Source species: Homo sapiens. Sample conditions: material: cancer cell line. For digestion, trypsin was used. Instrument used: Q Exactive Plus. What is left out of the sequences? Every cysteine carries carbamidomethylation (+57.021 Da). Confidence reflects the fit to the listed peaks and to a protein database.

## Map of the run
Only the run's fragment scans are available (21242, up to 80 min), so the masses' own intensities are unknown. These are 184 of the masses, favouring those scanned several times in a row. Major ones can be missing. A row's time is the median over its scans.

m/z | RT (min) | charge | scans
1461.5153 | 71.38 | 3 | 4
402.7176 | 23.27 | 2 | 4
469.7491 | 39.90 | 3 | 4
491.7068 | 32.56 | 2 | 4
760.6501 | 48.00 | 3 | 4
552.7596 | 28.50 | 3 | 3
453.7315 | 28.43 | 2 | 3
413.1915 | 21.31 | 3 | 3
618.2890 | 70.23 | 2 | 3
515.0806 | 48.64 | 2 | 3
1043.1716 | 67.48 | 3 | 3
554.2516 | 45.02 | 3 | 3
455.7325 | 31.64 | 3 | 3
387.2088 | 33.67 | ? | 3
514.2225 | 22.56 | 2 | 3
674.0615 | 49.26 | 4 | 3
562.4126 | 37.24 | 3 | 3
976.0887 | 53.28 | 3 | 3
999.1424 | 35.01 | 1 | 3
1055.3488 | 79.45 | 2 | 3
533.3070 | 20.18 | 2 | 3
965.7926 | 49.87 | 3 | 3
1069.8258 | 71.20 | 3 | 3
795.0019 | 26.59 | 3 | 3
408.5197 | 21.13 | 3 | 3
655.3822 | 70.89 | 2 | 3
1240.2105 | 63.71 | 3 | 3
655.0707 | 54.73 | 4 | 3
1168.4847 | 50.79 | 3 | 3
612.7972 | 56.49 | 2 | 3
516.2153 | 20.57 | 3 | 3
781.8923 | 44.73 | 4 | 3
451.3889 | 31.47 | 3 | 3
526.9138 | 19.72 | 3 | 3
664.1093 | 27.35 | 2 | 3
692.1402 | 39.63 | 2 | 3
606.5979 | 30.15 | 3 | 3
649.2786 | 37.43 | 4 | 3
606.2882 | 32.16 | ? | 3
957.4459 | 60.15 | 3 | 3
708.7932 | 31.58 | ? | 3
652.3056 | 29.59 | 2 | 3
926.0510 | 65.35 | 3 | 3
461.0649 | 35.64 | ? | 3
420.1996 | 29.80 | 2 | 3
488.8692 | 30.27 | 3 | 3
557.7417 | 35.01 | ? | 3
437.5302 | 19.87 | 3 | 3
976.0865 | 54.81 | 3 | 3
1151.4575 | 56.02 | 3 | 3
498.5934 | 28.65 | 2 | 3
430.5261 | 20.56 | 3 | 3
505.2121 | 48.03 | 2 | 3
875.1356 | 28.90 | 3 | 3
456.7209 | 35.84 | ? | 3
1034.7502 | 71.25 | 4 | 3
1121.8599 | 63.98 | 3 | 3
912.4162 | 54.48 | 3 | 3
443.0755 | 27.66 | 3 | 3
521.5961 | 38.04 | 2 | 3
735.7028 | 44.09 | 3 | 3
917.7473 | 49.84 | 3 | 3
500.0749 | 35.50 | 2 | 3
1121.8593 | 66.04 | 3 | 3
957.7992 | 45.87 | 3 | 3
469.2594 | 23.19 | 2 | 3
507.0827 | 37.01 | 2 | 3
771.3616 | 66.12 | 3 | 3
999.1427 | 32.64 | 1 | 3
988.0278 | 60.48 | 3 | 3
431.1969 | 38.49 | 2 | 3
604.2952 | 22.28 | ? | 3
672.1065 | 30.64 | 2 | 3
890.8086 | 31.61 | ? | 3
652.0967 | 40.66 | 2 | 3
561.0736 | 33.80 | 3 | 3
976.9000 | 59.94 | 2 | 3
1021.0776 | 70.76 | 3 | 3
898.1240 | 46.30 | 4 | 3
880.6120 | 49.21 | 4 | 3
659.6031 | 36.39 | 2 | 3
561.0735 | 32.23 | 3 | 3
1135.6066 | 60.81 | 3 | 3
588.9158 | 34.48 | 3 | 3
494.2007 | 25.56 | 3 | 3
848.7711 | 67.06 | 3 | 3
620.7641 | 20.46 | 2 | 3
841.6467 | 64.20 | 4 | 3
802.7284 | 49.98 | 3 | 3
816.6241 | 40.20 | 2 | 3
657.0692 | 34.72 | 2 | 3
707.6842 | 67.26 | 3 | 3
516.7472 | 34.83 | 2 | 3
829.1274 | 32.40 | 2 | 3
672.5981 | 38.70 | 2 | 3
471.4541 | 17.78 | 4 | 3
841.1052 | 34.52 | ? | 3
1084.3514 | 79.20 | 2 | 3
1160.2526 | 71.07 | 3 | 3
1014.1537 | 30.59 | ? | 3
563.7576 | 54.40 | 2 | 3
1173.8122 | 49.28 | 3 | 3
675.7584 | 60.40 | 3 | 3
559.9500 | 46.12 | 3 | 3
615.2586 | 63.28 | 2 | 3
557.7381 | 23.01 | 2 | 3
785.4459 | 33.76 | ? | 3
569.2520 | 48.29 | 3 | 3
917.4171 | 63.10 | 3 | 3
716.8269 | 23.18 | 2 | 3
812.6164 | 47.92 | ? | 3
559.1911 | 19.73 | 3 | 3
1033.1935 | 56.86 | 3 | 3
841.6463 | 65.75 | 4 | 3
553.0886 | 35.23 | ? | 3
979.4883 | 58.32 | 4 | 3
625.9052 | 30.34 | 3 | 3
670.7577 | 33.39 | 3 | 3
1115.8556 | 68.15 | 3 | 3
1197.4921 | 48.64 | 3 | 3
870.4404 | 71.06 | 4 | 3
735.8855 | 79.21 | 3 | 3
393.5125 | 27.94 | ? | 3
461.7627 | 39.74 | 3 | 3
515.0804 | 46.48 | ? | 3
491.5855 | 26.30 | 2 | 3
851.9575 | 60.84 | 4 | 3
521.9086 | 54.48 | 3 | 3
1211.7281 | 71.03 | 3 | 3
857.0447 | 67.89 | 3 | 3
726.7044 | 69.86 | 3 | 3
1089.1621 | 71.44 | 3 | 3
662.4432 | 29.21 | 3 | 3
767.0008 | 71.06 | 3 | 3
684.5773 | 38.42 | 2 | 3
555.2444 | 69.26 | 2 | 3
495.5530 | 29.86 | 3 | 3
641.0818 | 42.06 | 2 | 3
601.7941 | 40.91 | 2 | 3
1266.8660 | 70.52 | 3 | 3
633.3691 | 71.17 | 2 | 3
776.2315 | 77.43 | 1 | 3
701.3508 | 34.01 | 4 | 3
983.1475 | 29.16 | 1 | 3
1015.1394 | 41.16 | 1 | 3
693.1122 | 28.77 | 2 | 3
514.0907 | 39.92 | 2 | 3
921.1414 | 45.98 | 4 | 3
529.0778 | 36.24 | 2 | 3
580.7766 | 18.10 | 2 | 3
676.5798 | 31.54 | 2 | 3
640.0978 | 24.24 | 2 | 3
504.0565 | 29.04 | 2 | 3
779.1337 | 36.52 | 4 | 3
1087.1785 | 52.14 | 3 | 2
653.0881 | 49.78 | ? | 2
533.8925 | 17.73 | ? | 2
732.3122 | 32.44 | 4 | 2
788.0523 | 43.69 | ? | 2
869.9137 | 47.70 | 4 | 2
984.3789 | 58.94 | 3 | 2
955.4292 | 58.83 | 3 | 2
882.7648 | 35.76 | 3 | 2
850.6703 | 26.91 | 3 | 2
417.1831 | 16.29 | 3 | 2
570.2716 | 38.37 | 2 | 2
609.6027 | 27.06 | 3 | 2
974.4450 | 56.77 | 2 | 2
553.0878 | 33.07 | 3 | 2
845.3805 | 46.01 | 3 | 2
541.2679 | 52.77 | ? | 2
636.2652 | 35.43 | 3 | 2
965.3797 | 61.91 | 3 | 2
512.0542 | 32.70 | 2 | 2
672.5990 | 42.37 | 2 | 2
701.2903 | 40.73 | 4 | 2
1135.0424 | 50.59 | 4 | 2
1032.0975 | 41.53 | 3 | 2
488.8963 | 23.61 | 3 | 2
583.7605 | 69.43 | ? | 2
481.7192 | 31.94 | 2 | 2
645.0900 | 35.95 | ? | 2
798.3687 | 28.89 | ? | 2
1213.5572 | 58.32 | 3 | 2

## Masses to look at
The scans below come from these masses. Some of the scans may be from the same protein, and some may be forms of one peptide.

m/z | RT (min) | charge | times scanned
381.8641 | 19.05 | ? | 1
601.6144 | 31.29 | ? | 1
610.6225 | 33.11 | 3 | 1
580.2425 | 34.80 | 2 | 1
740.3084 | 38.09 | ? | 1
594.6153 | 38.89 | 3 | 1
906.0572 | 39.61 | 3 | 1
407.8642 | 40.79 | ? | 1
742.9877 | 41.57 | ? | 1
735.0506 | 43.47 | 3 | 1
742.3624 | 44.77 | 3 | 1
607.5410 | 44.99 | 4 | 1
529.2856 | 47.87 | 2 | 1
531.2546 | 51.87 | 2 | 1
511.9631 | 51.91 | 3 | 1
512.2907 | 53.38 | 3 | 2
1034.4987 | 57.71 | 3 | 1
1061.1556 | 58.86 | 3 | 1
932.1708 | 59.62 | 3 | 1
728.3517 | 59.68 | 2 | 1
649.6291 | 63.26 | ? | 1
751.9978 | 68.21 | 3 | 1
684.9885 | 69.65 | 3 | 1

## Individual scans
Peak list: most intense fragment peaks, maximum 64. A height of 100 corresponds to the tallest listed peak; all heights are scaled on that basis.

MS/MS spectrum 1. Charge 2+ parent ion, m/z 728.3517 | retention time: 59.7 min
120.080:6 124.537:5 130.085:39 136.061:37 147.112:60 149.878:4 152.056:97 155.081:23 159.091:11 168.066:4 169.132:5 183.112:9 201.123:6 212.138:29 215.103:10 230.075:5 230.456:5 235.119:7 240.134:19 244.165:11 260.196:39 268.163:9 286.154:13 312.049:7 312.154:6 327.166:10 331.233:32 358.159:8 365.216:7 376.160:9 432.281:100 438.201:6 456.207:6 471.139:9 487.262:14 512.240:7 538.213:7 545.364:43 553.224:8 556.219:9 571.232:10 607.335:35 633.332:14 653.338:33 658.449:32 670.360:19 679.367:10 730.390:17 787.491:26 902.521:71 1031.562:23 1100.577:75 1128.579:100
Fragment annotation:
147.112,y1
260.196,y2
331.233,y3
432.281,y4
545.364,y5
658.449,y6
787.491,y7
902.521,y8
1031.562,y9
130.085,y1-NH3
1100.577,y10-H3PO4
607.335,y11-H3PO4^2
240.134,b3-H2O
327.166,b4-H3PO4
456.207,b5-H3PO4
571.232,b6-H3PO4
679.367,p-H3PO4^2
183.112,int(SI-H2O)
201.123,int(SI)
358.159,int(DEL)
Top candidate: GSIS[Phospho]EDELITAIK
Confidence: 0.99

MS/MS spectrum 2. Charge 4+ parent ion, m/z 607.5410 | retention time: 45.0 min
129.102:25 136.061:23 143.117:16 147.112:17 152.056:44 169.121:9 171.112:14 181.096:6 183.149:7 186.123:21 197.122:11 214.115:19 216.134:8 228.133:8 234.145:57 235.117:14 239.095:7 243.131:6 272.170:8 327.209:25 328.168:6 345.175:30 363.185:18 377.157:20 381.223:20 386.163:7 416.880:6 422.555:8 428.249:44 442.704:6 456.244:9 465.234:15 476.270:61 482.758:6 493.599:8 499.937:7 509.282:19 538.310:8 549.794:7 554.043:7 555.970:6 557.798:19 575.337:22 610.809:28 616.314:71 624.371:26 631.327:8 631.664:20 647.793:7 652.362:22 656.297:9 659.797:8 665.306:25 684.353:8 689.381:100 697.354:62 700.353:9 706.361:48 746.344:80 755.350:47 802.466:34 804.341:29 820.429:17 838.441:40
Fragment annotation:
147.112,y1
234.145,y2
363.185,y3
476.270,y4
575.337,y5
689.381,y6
802.466,y7
327.209,b3
538.310,b5
129.102,y1-H2O
216.134,y2-H2O
345.175,y3-H2O
482.758,b9-H3PO4^2
665.306,b12-H3PO4^2
804.341,b14-H2O^2
428.249,int(TINV)
456.244,int(NVLE)
Top candidate: GRLPNNSS[Phospho]RPST[Phospho]PTINVLESK
Confidence: 0.25
Also possible: GRLPNNS[Phospho]SRPST[Phospho]PTINVLESK (confidence 0.25); GRLPNNS[Phospho]SRPS[Phospho]TPTINVLESK (confidence 0.15); GRLPNNSS[Phospho]RPS[Phospho]TPTINVLESK (confidence 0.15)
Localization is not certain.

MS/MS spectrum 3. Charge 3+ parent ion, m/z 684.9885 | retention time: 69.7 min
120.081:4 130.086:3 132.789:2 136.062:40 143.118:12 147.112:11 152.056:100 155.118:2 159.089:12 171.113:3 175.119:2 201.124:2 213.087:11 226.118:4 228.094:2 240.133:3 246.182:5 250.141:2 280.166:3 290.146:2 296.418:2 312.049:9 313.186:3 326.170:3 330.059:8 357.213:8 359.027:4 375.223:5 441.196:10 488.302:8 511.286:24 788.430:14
Fragment annotation: none
Top candidate: no reliable match

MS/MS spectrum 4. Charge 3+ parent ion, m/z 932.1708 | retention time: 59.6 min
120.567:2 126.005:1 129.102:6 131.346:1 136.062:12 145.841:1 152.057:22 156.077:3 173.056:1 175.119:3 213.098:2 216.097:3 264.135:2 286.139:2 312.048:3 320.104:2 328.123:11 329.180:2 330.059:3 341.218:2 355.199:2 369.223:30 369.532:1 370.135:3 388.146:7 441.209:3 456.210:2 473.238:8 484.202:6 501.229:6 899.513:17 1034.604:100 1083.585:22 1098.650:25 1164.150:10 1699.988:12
Fragment annotation:
175.119,y1
369.223,y3
1083.585,y19^2
173.056,b2
388.146,b4
501.229,b5
1034.604,y19-H3PO4^2
1098.650,y20-H3PO4^2
370.135,b4-H2O
484.202,b5-NH3
473.238,a5
899.513,p-H3PO4^3
216.097,int(TN)
329.180,int(TNI)
341.218,int(LQV)
Top candidate: GDTNIKPILQVINIRPITTGNS[Phospho]PPR
Confidence: 0.75
Also possible: GDTNIKPILQVINIRPITT[Phospho]GNSPPR (confidence 0.10); GDTNIKPILQVINIRPIT[Phospho]TGNSPPR (confidence 0.05)
Localization is not certain.

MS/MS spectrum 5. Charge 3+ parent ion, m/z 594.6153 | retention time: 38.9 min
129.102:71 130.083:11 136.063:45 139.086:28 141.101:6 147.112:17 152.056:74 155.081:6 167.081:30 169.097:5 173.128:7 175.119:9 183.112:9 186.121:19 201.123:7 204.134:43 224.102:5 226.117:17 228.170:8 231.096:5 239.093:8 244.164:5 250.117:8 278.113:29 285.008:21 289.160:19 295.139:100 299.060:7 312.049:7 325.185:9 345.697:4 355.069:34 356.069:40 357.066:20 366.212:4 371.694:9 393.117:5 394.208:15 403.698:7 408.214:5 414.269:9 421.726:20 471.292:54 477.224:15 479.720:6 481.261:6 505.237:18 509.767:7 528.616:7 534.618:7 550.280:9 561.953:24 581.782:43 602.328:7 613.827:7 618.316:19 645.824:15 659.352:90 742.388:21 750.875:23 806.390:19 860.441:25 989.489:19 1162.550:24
Fragment annotation:
147.112,y1
204.134,y2
414.269,y4
471.292,y5
602.328,y6
659.352,y7
806.390,y8
403.698,y8^2
1162.550,y12
581.782,y12^2
645.824,y13^2
393.117,b3
129.102,y1-H2O
742.388,y8-CH4SO
613.827,y13-CH4SO^2
750.875,y15-NH3^2
167.081,b2-H3PO4
295.139,b3-H3PO4
394.208,b4-H3PO4
345.697,b7-H3PO4^2
479.720,b9-H2O^2
561.953,p-H3PO4^3
141.101,int(PA-CO)
155.081,int(GP)
169.097,int(PA)
226.117,int(PQ)
228.170,int(VK)
325.185,int(PQV)
Top candidate: S[Phospho]PQVKPASTM[Oxidation]GMGPLGK
Confidence: 0.99

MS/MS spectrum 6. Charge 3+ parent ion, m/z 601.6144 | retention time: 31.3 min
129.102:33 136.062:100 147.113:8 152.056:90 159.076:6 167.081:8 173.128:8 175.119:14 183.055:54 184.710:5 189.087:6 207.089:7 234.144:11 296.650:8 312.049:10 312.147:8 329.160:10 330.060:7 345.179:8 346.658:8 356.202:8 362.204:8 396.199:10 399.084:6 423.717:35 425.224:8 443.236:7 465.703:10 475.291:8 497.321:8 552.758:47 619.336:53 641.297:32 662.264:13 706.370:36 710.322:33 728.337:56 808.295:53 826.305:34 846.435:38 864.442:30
Fragment annotation:
147.113,y1
234.144,y2
362.204,y3
475.291,y4
619.336,y6
706.370,y7
864.442,y9
356.202,b3
443.236,b4
826.305,b7
129.102,y1-H2O
345.179,y3-NH3
846.435,y9-H2O
423.717,y9-H2O^2
425.224,b4-H2O
641.297,b6-H3PO4
728.337,b7-H3PO4
808.295,b7-H2O
159.076,int(GT)
189.087,int(TS)
Top candidate: RAQST[Phospho]DSLGTSGSLQSK
Confidence: 0.70
Also possible: RAQS[Phospho]TDSLGTSGSLQSK (confidence 0.25)
Localization is not certain.

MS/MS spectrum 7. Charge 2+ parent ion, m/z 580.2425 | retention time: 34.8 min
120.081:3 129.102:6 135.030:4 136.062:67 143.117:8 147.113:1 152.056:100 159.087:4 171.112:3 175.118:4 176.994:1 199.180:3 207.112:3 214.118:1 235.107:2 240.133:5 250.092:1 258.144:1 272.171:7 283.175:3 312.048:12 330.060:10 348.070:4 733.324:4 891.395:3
Fragment annotation:
175.118,y1
272.171,y2
171.112,b2
258.144,b3
733.324,y6-H3PO4
891.395,y8-H3PO4
240.133,b3-H2O
143.117,a2
Top candidate: GLSAYDNS[Phospho]PR
Confidence: 0.65

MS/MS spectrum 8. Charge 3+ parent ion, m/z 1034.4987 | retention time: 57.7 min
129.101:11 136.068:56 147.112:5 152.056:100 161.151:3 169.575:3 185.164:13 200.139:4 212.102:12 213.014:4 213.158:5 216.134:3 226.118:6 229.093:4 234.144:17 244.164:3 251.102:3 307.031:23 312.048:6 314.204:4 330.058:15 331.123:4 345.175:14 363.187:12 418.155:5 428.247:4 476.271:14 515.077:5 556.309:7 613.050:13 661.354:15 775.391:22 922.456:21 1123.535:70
Fragment annotation:
147.112,y1
234.144,y2
363.187,y3
476.271,y4
661.354,y6
775.391,y7
922.456,y8
1123.535,y10
213.158,b2
314.204,b3
428.247,b4
556.309,b5
129.101,y1-H2O
216.134,y2-H2O
345.175,y3-H2O
185.164,a2
212.102,int(NP)
226.118,int(PAG)
229.093,int(NN)
251.102,int(YS)
331.123,int(SEN)
418.155,int(SSEN)
Top candidate: VITNQYNNPAGLYSSENISNFNNALESK
Confidence: 0.90

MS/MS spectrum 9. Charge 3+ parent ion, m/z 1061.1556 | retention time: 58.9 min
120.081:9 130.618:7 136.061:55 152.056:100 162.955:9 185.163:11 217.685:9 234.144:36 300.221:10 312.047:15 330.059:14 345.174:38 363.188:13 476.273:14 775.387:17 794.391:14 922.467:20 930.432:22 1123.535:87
Fragment annotation:
234.144,y2
363.188,y3
476.273,y4
775.387,y7
922.467,y8
1123.535,y10
345.174,y3-H2O
930.432,b8-NH3
185.163,a2
120.081,immonium F
Top candidate: VITNQYNNPAGLYS[Phospho]SENISNFNNALESK
Confidence: 0.25
Also possible: VITNQYNNPAGLYSS[Phospho]ENISNFNNALESK (confidence 0.25); VITNQYNNPAGLY[Phospho]SSENISNFNNALESK (confidence 0.05)
Localization is not certain.

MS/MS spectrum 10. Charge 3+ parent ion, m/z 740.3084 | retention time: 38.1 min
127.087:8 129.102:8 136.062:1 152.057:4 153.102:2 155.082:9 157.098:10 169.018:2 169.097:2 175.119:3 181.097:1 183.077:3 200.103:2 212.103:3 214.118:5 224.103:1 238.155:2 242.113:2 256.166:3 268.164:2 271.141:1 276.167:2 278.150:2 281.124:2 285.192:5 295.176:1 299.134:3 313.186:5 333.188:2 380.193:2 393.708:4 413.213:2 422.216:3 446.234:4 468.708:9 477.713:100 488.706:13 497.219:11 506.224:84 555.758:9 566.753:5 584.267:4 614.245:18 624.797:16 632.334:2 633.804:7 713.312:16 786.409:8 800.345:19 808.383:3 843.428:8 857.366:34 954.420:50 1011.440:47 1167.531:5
Fragment annotation:
175.119,y1
276.167,y2
800.345,y7
954.420,y9
477.713,y9^2
468.708,y9-H2O^2
155.082,b2-H3PO4
1167.531,b11-H3PO4
584.267,b11-H3PO4^2
212.103,int(GPG)
224.103,int(PGS-H2O)
242.113,int(PGS)
299.134,int(GPGS)
Top candidate: T[Phospho]AVSM[Oxidation]SAHPTWGPGSGRS[Phospho]TR
Confidence: 0.30
Also possible: T[Phospho]AVSM[Oxidation]SAHPTWGPGS[Phospho]GRSTR (confidence 0.30)
Localization is not certain.

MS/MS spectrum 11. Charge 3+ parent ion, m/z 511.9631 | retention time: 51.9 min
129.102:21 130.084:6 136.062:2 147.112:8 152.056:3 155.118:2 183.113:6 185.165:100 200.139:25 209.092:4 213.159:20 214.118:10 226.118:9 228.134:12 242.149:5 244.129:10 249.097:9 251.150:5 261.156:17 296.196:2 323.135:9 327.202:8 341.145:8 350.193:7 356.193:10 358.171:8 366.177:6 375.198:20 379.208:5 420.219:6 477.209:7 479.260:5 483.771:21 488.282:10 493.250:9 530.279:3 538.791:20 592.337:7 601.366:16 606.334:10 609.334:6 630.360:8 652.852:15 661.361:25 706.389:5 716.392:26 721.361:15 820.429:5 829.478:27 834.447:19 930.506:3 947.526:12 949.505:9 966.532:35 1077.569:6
Fragment annotation:
147.112,y1
261.156,y2
375.198,y3
488.282,y4
601.366,y5
716.392,y6
829.478,y7
966.532,y8
483.771,y8^2
661.361,y11^2
213.159,b2
327.202,b3
129.102,y1-H2O
130.084,y1-NH3
244.129,y2-NH3
358.171,y3-NH3
949.505,y8-NH3
1077.569,y9-NH3
538.791,y9-H2O^2
652.852,y11-NH3^2
185.165,a2
200.139,int(NL-CO)
214.118,int(VN)
228.134,int(NL)
242.149,int(LQ)
251.150,int(HL)
356.193,int(NLQ)
366.177,int(HLD)
379.208,int(LQH)
479.260,int(HLDL)
493.250,int(NLQH)
Top candidate: LVNLQHLDLLNNK
Confidence: 0.99

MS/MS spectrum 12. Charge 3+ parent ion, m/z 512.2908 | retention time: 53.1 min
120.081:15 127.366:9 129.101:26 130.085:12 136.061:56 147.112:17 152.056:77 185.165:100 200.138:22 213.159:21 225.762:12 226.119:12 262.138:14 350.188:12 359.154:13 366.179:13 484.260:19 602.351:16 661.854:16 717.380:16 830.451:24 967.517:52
Against scan 11, the neutral mass is about 0.98 Da heavier. The peaks in common include scan 11's b2 and y1. Moved by the same mass: that scan's y2 to 262.138, y5 to 602.351, y6 to 717.380, y7 to 830.451, y8 to 967.517.
Fragment annotation:
147.112,y1
262.138,y2
602.351,y5
717.380,y6
830.451,y7
967.517,y8
484.260,y8^2
661.854,y11^2
213.159,b2
129.101,y1-H2O
130.085,y1-NH3
359.154,y3-NH3
350.188,y6-H2O^2
185.165,a2
366.179,int(HLD)
Top candidate: LVNLQHLDLLNN[Deamidated]K
Confidence: 0.95

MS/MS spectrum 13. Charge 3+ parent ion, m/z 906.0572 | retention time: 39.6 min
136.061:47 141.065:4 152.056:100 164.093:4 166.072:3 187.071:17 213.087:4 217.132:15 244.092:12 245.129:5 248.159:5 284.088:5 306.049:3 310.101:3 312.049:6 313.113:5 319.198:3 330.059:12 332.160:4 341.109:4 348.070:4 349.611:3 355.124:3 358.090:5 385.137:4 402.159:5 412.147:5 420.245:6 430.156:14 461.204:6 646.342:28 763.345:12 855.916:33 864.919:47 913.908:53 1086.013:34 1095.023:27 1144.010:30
Fragment annotation:
248.159,y2
319.198,y3
420.245,y4
646.342,y6
1144.010,y21^2
187.071,b2
244.092,b3
430.156,b5
864.919,y17-H2O^2
1095.023,y21-H3PO4^2
341.109,b4-H2O
412.147,b5-H2O
402.159,a5
Top candidate: GEGDAPFS[Phospho]EPGTTSTQ[Deamidated]RPSSPETATK
Confidence: 0.90

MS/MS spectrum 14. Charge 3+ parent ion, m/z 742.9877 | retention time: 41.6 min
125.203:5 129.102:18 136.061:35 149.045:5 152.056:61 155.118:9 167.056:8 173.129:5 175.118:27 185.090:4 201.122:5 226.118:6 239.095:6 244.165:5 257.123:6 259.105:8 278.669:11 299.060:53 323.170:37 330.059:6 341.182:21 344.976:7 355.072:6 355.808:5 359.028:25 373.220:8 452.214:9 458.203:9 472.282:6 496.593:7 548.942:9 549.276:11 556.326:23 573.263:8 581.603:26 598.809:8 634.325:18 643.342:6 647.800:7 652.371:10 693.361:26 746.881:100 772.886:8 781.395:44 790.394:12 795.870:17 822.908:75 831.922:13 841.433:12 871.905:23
Fragment annotation:
175.118,y1
556.326,y4
278.669,y4^2
647.800,y10^2
795.870,y13^2
598.809,y10-H3PO4^2
634.325,y11-H3PO4^2
746.881,y13-H3PO4^2
790.394,y14-H3PO4^2
452.214,b5-H3PO4
Top candidate: [Gln->pyro-Glu]-QGS[Phospho]ITSPQANEQSVT[Phospho]PQRR
Confidence: 0.45
Also possible: [Gln->pyro-Glu]-QGS[Phospho]ITSPQANEQS[Phospho]VTPQRR (confidence 0.20); [Gln->pyro-Glu]-QGSIT[Phospho]SPQANEQSVT[Phospho]PQRR (confidence 0.10); [Gln->pyro-Glu]-QGSIT[Phospho]SPQANEQS[Phospho]VTPQRR (confidence 0.05)
Localization is not certain.

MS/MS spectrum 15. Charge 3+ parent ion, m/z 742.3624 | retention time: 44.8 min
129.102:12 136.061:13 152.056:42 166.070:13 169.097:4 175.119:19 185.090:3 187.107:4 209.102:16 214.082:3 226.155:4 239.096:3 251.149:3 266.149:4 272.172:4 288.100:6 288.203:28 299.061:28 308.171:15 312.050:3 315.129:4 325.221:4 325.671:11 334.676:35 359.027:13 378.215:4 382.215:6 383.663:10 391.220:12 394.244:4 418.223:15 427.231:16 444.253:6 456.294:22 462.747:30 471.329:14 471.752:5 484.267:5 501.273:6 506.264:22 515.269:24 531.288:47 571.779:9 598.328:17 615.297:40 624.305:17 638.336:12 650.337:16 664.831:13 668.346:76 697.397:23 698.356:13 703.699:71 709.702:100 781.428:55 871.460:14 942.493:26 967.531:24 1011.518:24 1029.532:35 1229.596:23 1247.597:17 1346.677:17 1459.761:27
Fragment annotation:
175.119,y1
288.203,y2
383.663,y6^2
598.328,b6
697.397,b7
871.460,b9
942.493,b10
471.752,b10^2
1029.532,b11
515.269,b11^2
1247.597,b13
624.305,b13^2
1346.677,b14
1459.761,b15
444.253,y4-H3PO4
531.288,y5-H3PO4
266.149,y5-H3PO4^2
668.346,y6-H3PO4
334.676,y6-H3PO4^2
781.428,y7-H3PO4
391.220,y7-H3PO4^2
967.531,y9-H3PO4
484.267,y9-H3PO4^2
427.231,b9-H2O^2
462.747,b10-H2O^2
1011.518,b11-H2O
506.264,b11-H2O^2
571.779,b12-H2O^2
1229.596,b13-H2O
615.297,b13-H2O^2
664.831,b14-H2O^2
709.702,p-H3PO4^3
169.097,int(SV-H2O)
187.107,int(SV)
251.149,int(LH)
Top candidate: RPGTSVVSSASMSVLHSSS[Phospho]LR
Confidence: 0.50
Also possible: RPGTSVVSSASMSVLHSS[Phospho]SLR (confidence 0.40); RPGTSVVSSASMSVLHS[Phospho]SSLR (confidence 0.10)
Localization is not certain.

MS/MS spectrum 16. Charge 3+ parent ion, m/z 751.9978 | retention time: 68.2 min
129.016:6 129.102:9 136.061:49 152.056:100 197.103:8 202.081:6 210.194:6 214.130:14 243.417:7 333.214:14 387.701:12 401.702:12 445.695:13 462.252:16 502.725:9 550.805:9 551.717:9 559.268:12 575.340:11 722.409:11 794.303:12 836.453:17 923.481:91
Fragment annotation:
333.214,y3
462.252,y4
575.340,y5
722.409,y6
836.453,y7
923.481,y8
214.130,b2
129.102,y1-H2O
197.103,b2-NH3
202.081,int(SN)
Top candidate: GRPGS[Phospho]GTS[Phospho]GVDSLSNFIESVK
Confidence: 0.25
Also possible: GRPGSGTS[Phospho]GVDS[Phospho]LSNFIESVK (confidence 0.15); GRPGS[Phospho]GTSGVDS[Phospho]LSNFIESVK (confidence 0.15); GRPGSGT[Phospho]S[Phospho]GVDSLSNFIESVK (confidence 0.15)
Localization is not certain.

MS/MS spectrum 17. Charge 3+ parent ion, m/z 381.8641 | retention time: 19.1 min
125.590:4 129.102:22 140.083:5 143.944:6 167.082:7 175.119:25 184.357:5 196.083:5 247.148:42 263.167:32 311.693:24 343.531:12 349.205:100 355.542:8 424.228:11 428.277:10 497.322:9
Fragment annotation:
175.119,y1
428.277,y3
263.167,y4^2
311.693,y5^2
424.228,b4-H3PO4
349.205,p-H3PO4^3
Top candidate: RTPS[Phospho]PPPRR
Confidence: 0.70
Also possible: RT[Phospho]PSPPPRR (confidence 0.25)
Localization is not certain.

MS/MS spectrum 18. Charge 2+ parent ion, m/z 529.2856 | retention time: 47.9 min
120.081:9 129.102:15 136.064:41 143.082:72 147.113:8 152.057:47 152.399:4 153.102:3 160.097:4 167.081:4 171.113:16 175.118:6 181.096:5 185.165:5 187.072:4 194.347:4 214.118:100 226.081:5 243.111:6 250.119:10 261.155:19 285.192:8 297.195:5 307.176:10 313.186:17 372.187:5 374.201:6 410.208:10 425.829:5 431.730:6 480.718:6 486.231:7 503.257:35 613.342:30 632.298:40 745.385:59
Fragment annotation:
147.113,y1
261.155,y2
503.257,y4
632.298,y5
745.385,y6
143.082,b1
214.118,b2
313.186,b3
129.102,y1-H2O
372.187,y3-NH3
486.231,y4-NH3
285.192,a3
171.113,int(AV)
243.111,int(NQ)
Top candidate: [Carbamyl]-VAVLENQNK
Confidence: 0.90

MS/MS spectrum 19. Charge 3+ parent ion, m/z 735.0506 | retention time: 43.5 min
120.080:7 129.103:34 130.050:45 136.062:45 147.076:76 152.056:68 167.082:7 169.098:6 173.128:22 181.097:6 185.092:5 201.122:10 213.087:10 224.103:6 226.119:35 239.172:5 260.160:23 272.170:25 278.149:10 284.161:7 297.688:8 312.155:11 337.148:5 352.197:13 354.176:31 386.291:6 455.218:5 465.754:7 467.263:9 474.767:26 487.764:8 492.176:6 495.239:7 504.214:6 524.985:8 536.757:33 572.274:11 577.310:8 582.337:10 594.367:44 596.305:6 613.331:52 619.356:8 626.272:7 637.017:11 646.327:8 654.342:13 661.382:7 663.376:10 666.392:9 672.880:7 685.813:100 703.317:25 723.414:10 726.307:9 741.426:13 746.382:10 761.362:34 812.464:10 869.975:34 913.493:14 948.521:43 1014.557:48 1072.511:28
Fragment annotation:
147.076,y1
260.160,y2
613.331,y5
741.426,y6
812.464,y7
1014.557,y9
761.362,b7
495.239,b9^2
130.050,y1-NH3
596.305,y5-NH3
663.376,b7-H3PO4
1072.511,b10-H2O
536.757,b10-H2O^2
354.176,int(PQQ)
467.263,int(PQQI)
Top candidate: TS[Phospho]PKPAVVETVTTAKPQQIQ
Confidence: 0.70
Also possible: T[Phospho]SPKPAVVETVTTAKPQQIQ (confidence 0.15)
Localization is not certain.

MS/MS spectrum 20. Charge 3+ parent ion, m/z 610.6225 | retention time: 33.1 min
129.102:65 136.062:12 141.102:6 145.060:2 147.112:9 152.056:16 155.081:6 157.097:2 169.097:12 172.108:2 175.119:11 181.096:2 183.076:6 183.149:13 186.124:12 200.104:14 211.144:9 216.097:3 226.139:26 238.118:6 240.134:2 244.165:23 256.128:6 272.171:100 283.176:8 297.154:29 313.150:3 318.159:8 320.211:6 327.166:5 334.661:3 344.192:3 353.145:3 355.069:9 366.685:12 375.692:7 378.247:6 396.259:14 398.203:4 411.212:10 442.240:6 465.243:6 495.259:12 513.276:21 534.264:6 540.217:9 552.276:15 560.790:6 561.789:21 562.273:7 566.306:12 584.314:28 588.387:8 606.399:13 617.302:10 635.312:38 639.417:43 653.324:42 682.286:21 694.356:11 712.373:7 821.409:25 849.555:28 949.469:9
Fragment annotation:
175.119,y1
272.171,y2
540.217,y4
682.286,y6
256.128,b3
313.150,b4
552.276,b7
653.324,b8
821.409,b10
949.469,b11
442.240,y4-H3PO4
513.276,y5-H3PO4
584.314,y6-H3PO4
712.373,y7-H3PO4
238.118,b3-H2O
534.264,b7-H2O
635.312,b8-H2O
157.097,a2
240.134,int(PAA)
297.154,int(PAQ)
398.203,int(TPAQ)
465.243,int(PAGPAA)
Top candidate: SPAGPAATPAQAQAAST[Phospho]PR
Confidence: 0.70
Also possible: SPAGPAATPAQAQAAS[Phospho]TPR (confidence 0.30)
Localization is not certain.

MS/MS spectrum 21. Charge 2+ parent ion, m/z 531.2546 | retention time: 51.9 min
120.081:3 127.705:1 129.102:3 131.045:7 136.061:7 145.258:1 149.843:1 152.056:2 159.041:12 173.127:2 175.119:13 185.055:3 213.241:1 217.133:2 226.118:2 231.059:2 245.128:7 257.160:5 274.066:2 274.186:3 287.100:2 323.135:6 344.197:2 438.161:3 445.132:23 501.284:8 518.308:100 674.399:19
Fragment annotation:
175.119,y1
274.186,y2
518.308,y4
674.399,y6
159.041,b1
274.066,b2
445.132,b4
257.160,y2-NH3
501.284,y4-NH3
131.045,a1
217.133,int(PF-CO)
245.128,int(PF)
287.100,int(DNG)
344.197,int(VPF)
120.081,immonium F
Top candidate: [Carbamyl]-DDNGVPFVR
Confidence: 0.90

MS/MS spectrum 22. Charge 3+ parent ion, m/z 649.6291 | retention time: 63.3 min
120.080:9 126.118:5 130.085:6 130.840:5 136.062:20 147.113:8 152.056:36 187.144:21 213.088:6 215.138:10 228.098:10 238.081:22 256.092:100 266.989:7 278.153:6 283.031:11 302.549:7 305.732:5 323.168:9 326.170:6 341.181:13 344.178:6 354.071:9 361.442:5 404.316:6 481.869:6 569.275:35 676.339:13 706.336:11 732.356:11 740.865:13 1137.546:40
Fragment annotation:
147.113,y1
278.153,y2
569.275,y4
706.336,y5
1137.546,y9
676.339,y11^2
740.865,y12^2
283.031,b2
354.071,b3
130.085,y1-NH3
732.356,y12-NH3^2
256.092,b3-H3PO4
187.144,int(TL-CO)
215.138,int(TL)
326.170,int(LET-H2O)
344.178,int(LET)
120.080,immonium F
Top candidate: S[Phospho]DALETLGFLNHYQMK
Confidence: 0.99

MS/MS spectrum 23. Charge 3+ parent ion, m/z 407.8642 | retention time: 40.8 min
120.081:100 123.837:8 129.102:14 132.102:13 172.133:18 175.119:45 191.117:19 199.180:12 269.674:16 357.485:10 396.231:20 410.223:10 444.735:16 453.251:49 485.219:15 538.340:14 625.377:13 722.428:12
Fragment annotation:
175.119,y1
538.340,y4
269.674,y4^2
625.377,y5
722.428,y6
396.231,y7-H3PO4^2
453.251,y8-H3PO4^2
191.117,a2
120.081,immonium F
Top candidate: AFNS[Phospho]PSHLIR
Confidence: 0.99

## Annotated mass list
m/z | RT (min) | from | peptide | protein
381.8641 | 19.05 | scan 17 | RTPS[Phospho]PPPRR (site uncertain) | SRRM1
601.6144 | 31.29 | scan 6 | RAQST[Phospho]DSLGTSGSLQSK (site uncertain) | RABEP1
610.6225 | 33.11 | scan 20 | SPAGPAATPAQAQAAST[Phospho]PR (site uncertain) | TCOF1
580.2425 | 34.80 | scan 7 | GLSAYDNS[Phospho]PR (uncertain) | BCLAF1, if the peptide is right
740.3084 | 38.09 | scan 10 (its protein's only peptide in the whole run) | T[Phospho]AVSM[Oxidation]SAHPTWGPGSGRS[Phospho]TR (only a guess) | FOLR3, if the peptide is right (rests on one peptide)
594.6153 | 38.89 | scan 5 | S[Phospho]PQVKPASTM[Oxidation]GMGPLGK | TCOF1
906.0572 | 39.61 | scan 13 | GEGDAPFS[Phospho]EPGTTSTQ[Deamidated]RPSSPETATK | SRRM2
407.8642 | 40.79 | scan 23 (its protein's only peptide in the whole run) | AFNS[Phospho]PSHLIR | ZNF320 (rests on one peptide)
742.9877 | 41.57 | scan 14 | [Gln->pyro-Glu]-QGS[Phospho]ITSPQANEQSVT[Phospho]PQRR (site uncertain) | SRRM2
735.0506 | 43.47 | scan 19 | TS[Phospho]PKPAVVETVTTAKPQQIQ (site uncertain) | MARS1
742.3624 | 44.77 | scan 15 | RPGTSVVSSASMSVLHSSS[Phospho]LR (site uncertain) | ANKIB1
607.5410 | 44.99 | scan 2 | GRLPNNSS[Phospho]RPST[Phospho]PTINVLESK (site uncertain) | EZH2
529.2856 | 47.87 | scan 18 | [Carbamyl]-VAVLENQNK | CREB1 (or a close relative)
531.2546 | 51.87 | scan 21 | [Carbamyl]-DDNGVPFVR | ALDOC
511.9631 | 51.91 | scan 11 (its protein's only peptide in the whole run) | LVNLQHLDLLNNK | LRRC59 (rests on one peptide)
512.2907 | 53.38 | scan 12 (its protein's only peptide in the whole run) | LVNLQHLDLLNN[Deamidated]K | LRRC59 (rests on one peptide)
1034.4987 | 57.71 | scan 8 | VITNQYNNPAGLYSSENISNFNNALESK | PDLIM1
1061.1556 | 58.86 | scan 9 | VITNQYNNPAGLYS[Phospho]SENISNFNNALESK (only a guess) | PDLIM1, if the peptide is right
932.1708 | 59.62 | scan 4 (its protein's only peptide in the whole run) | GDTNIKPILQVINIRPITTGNS[Phospho]PPR (site uncertain) | RPA1 (rests on one peptide)
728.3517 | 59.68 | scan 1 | GSIS[Phospho]EDELITAIK | RTN1
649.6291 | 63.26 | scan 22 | S[Phospho]DALETLGFLNHYQMK | HNRNPL
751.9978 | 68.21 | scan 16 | GRPGS[Phospho]GTS[Phospho]GVDSLSNFIESVK (only a guess) | RBM12B, if the peptide is right
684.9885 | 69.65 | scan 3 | unlabelled | -

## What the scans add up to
- Scans 5 and 20: 2 peptides of Treacle protein (TCOF1, Q13428). These scans cover residues 503-519 and 967-985 of its 1488 residues.
- Scans 13 and 14: 2 peptides of Serine/arginine repetitive matrix protein 2 (SRRM2, Q9UQ35). These scans cover residues 304-329 and 852-870 of its 2752 residues.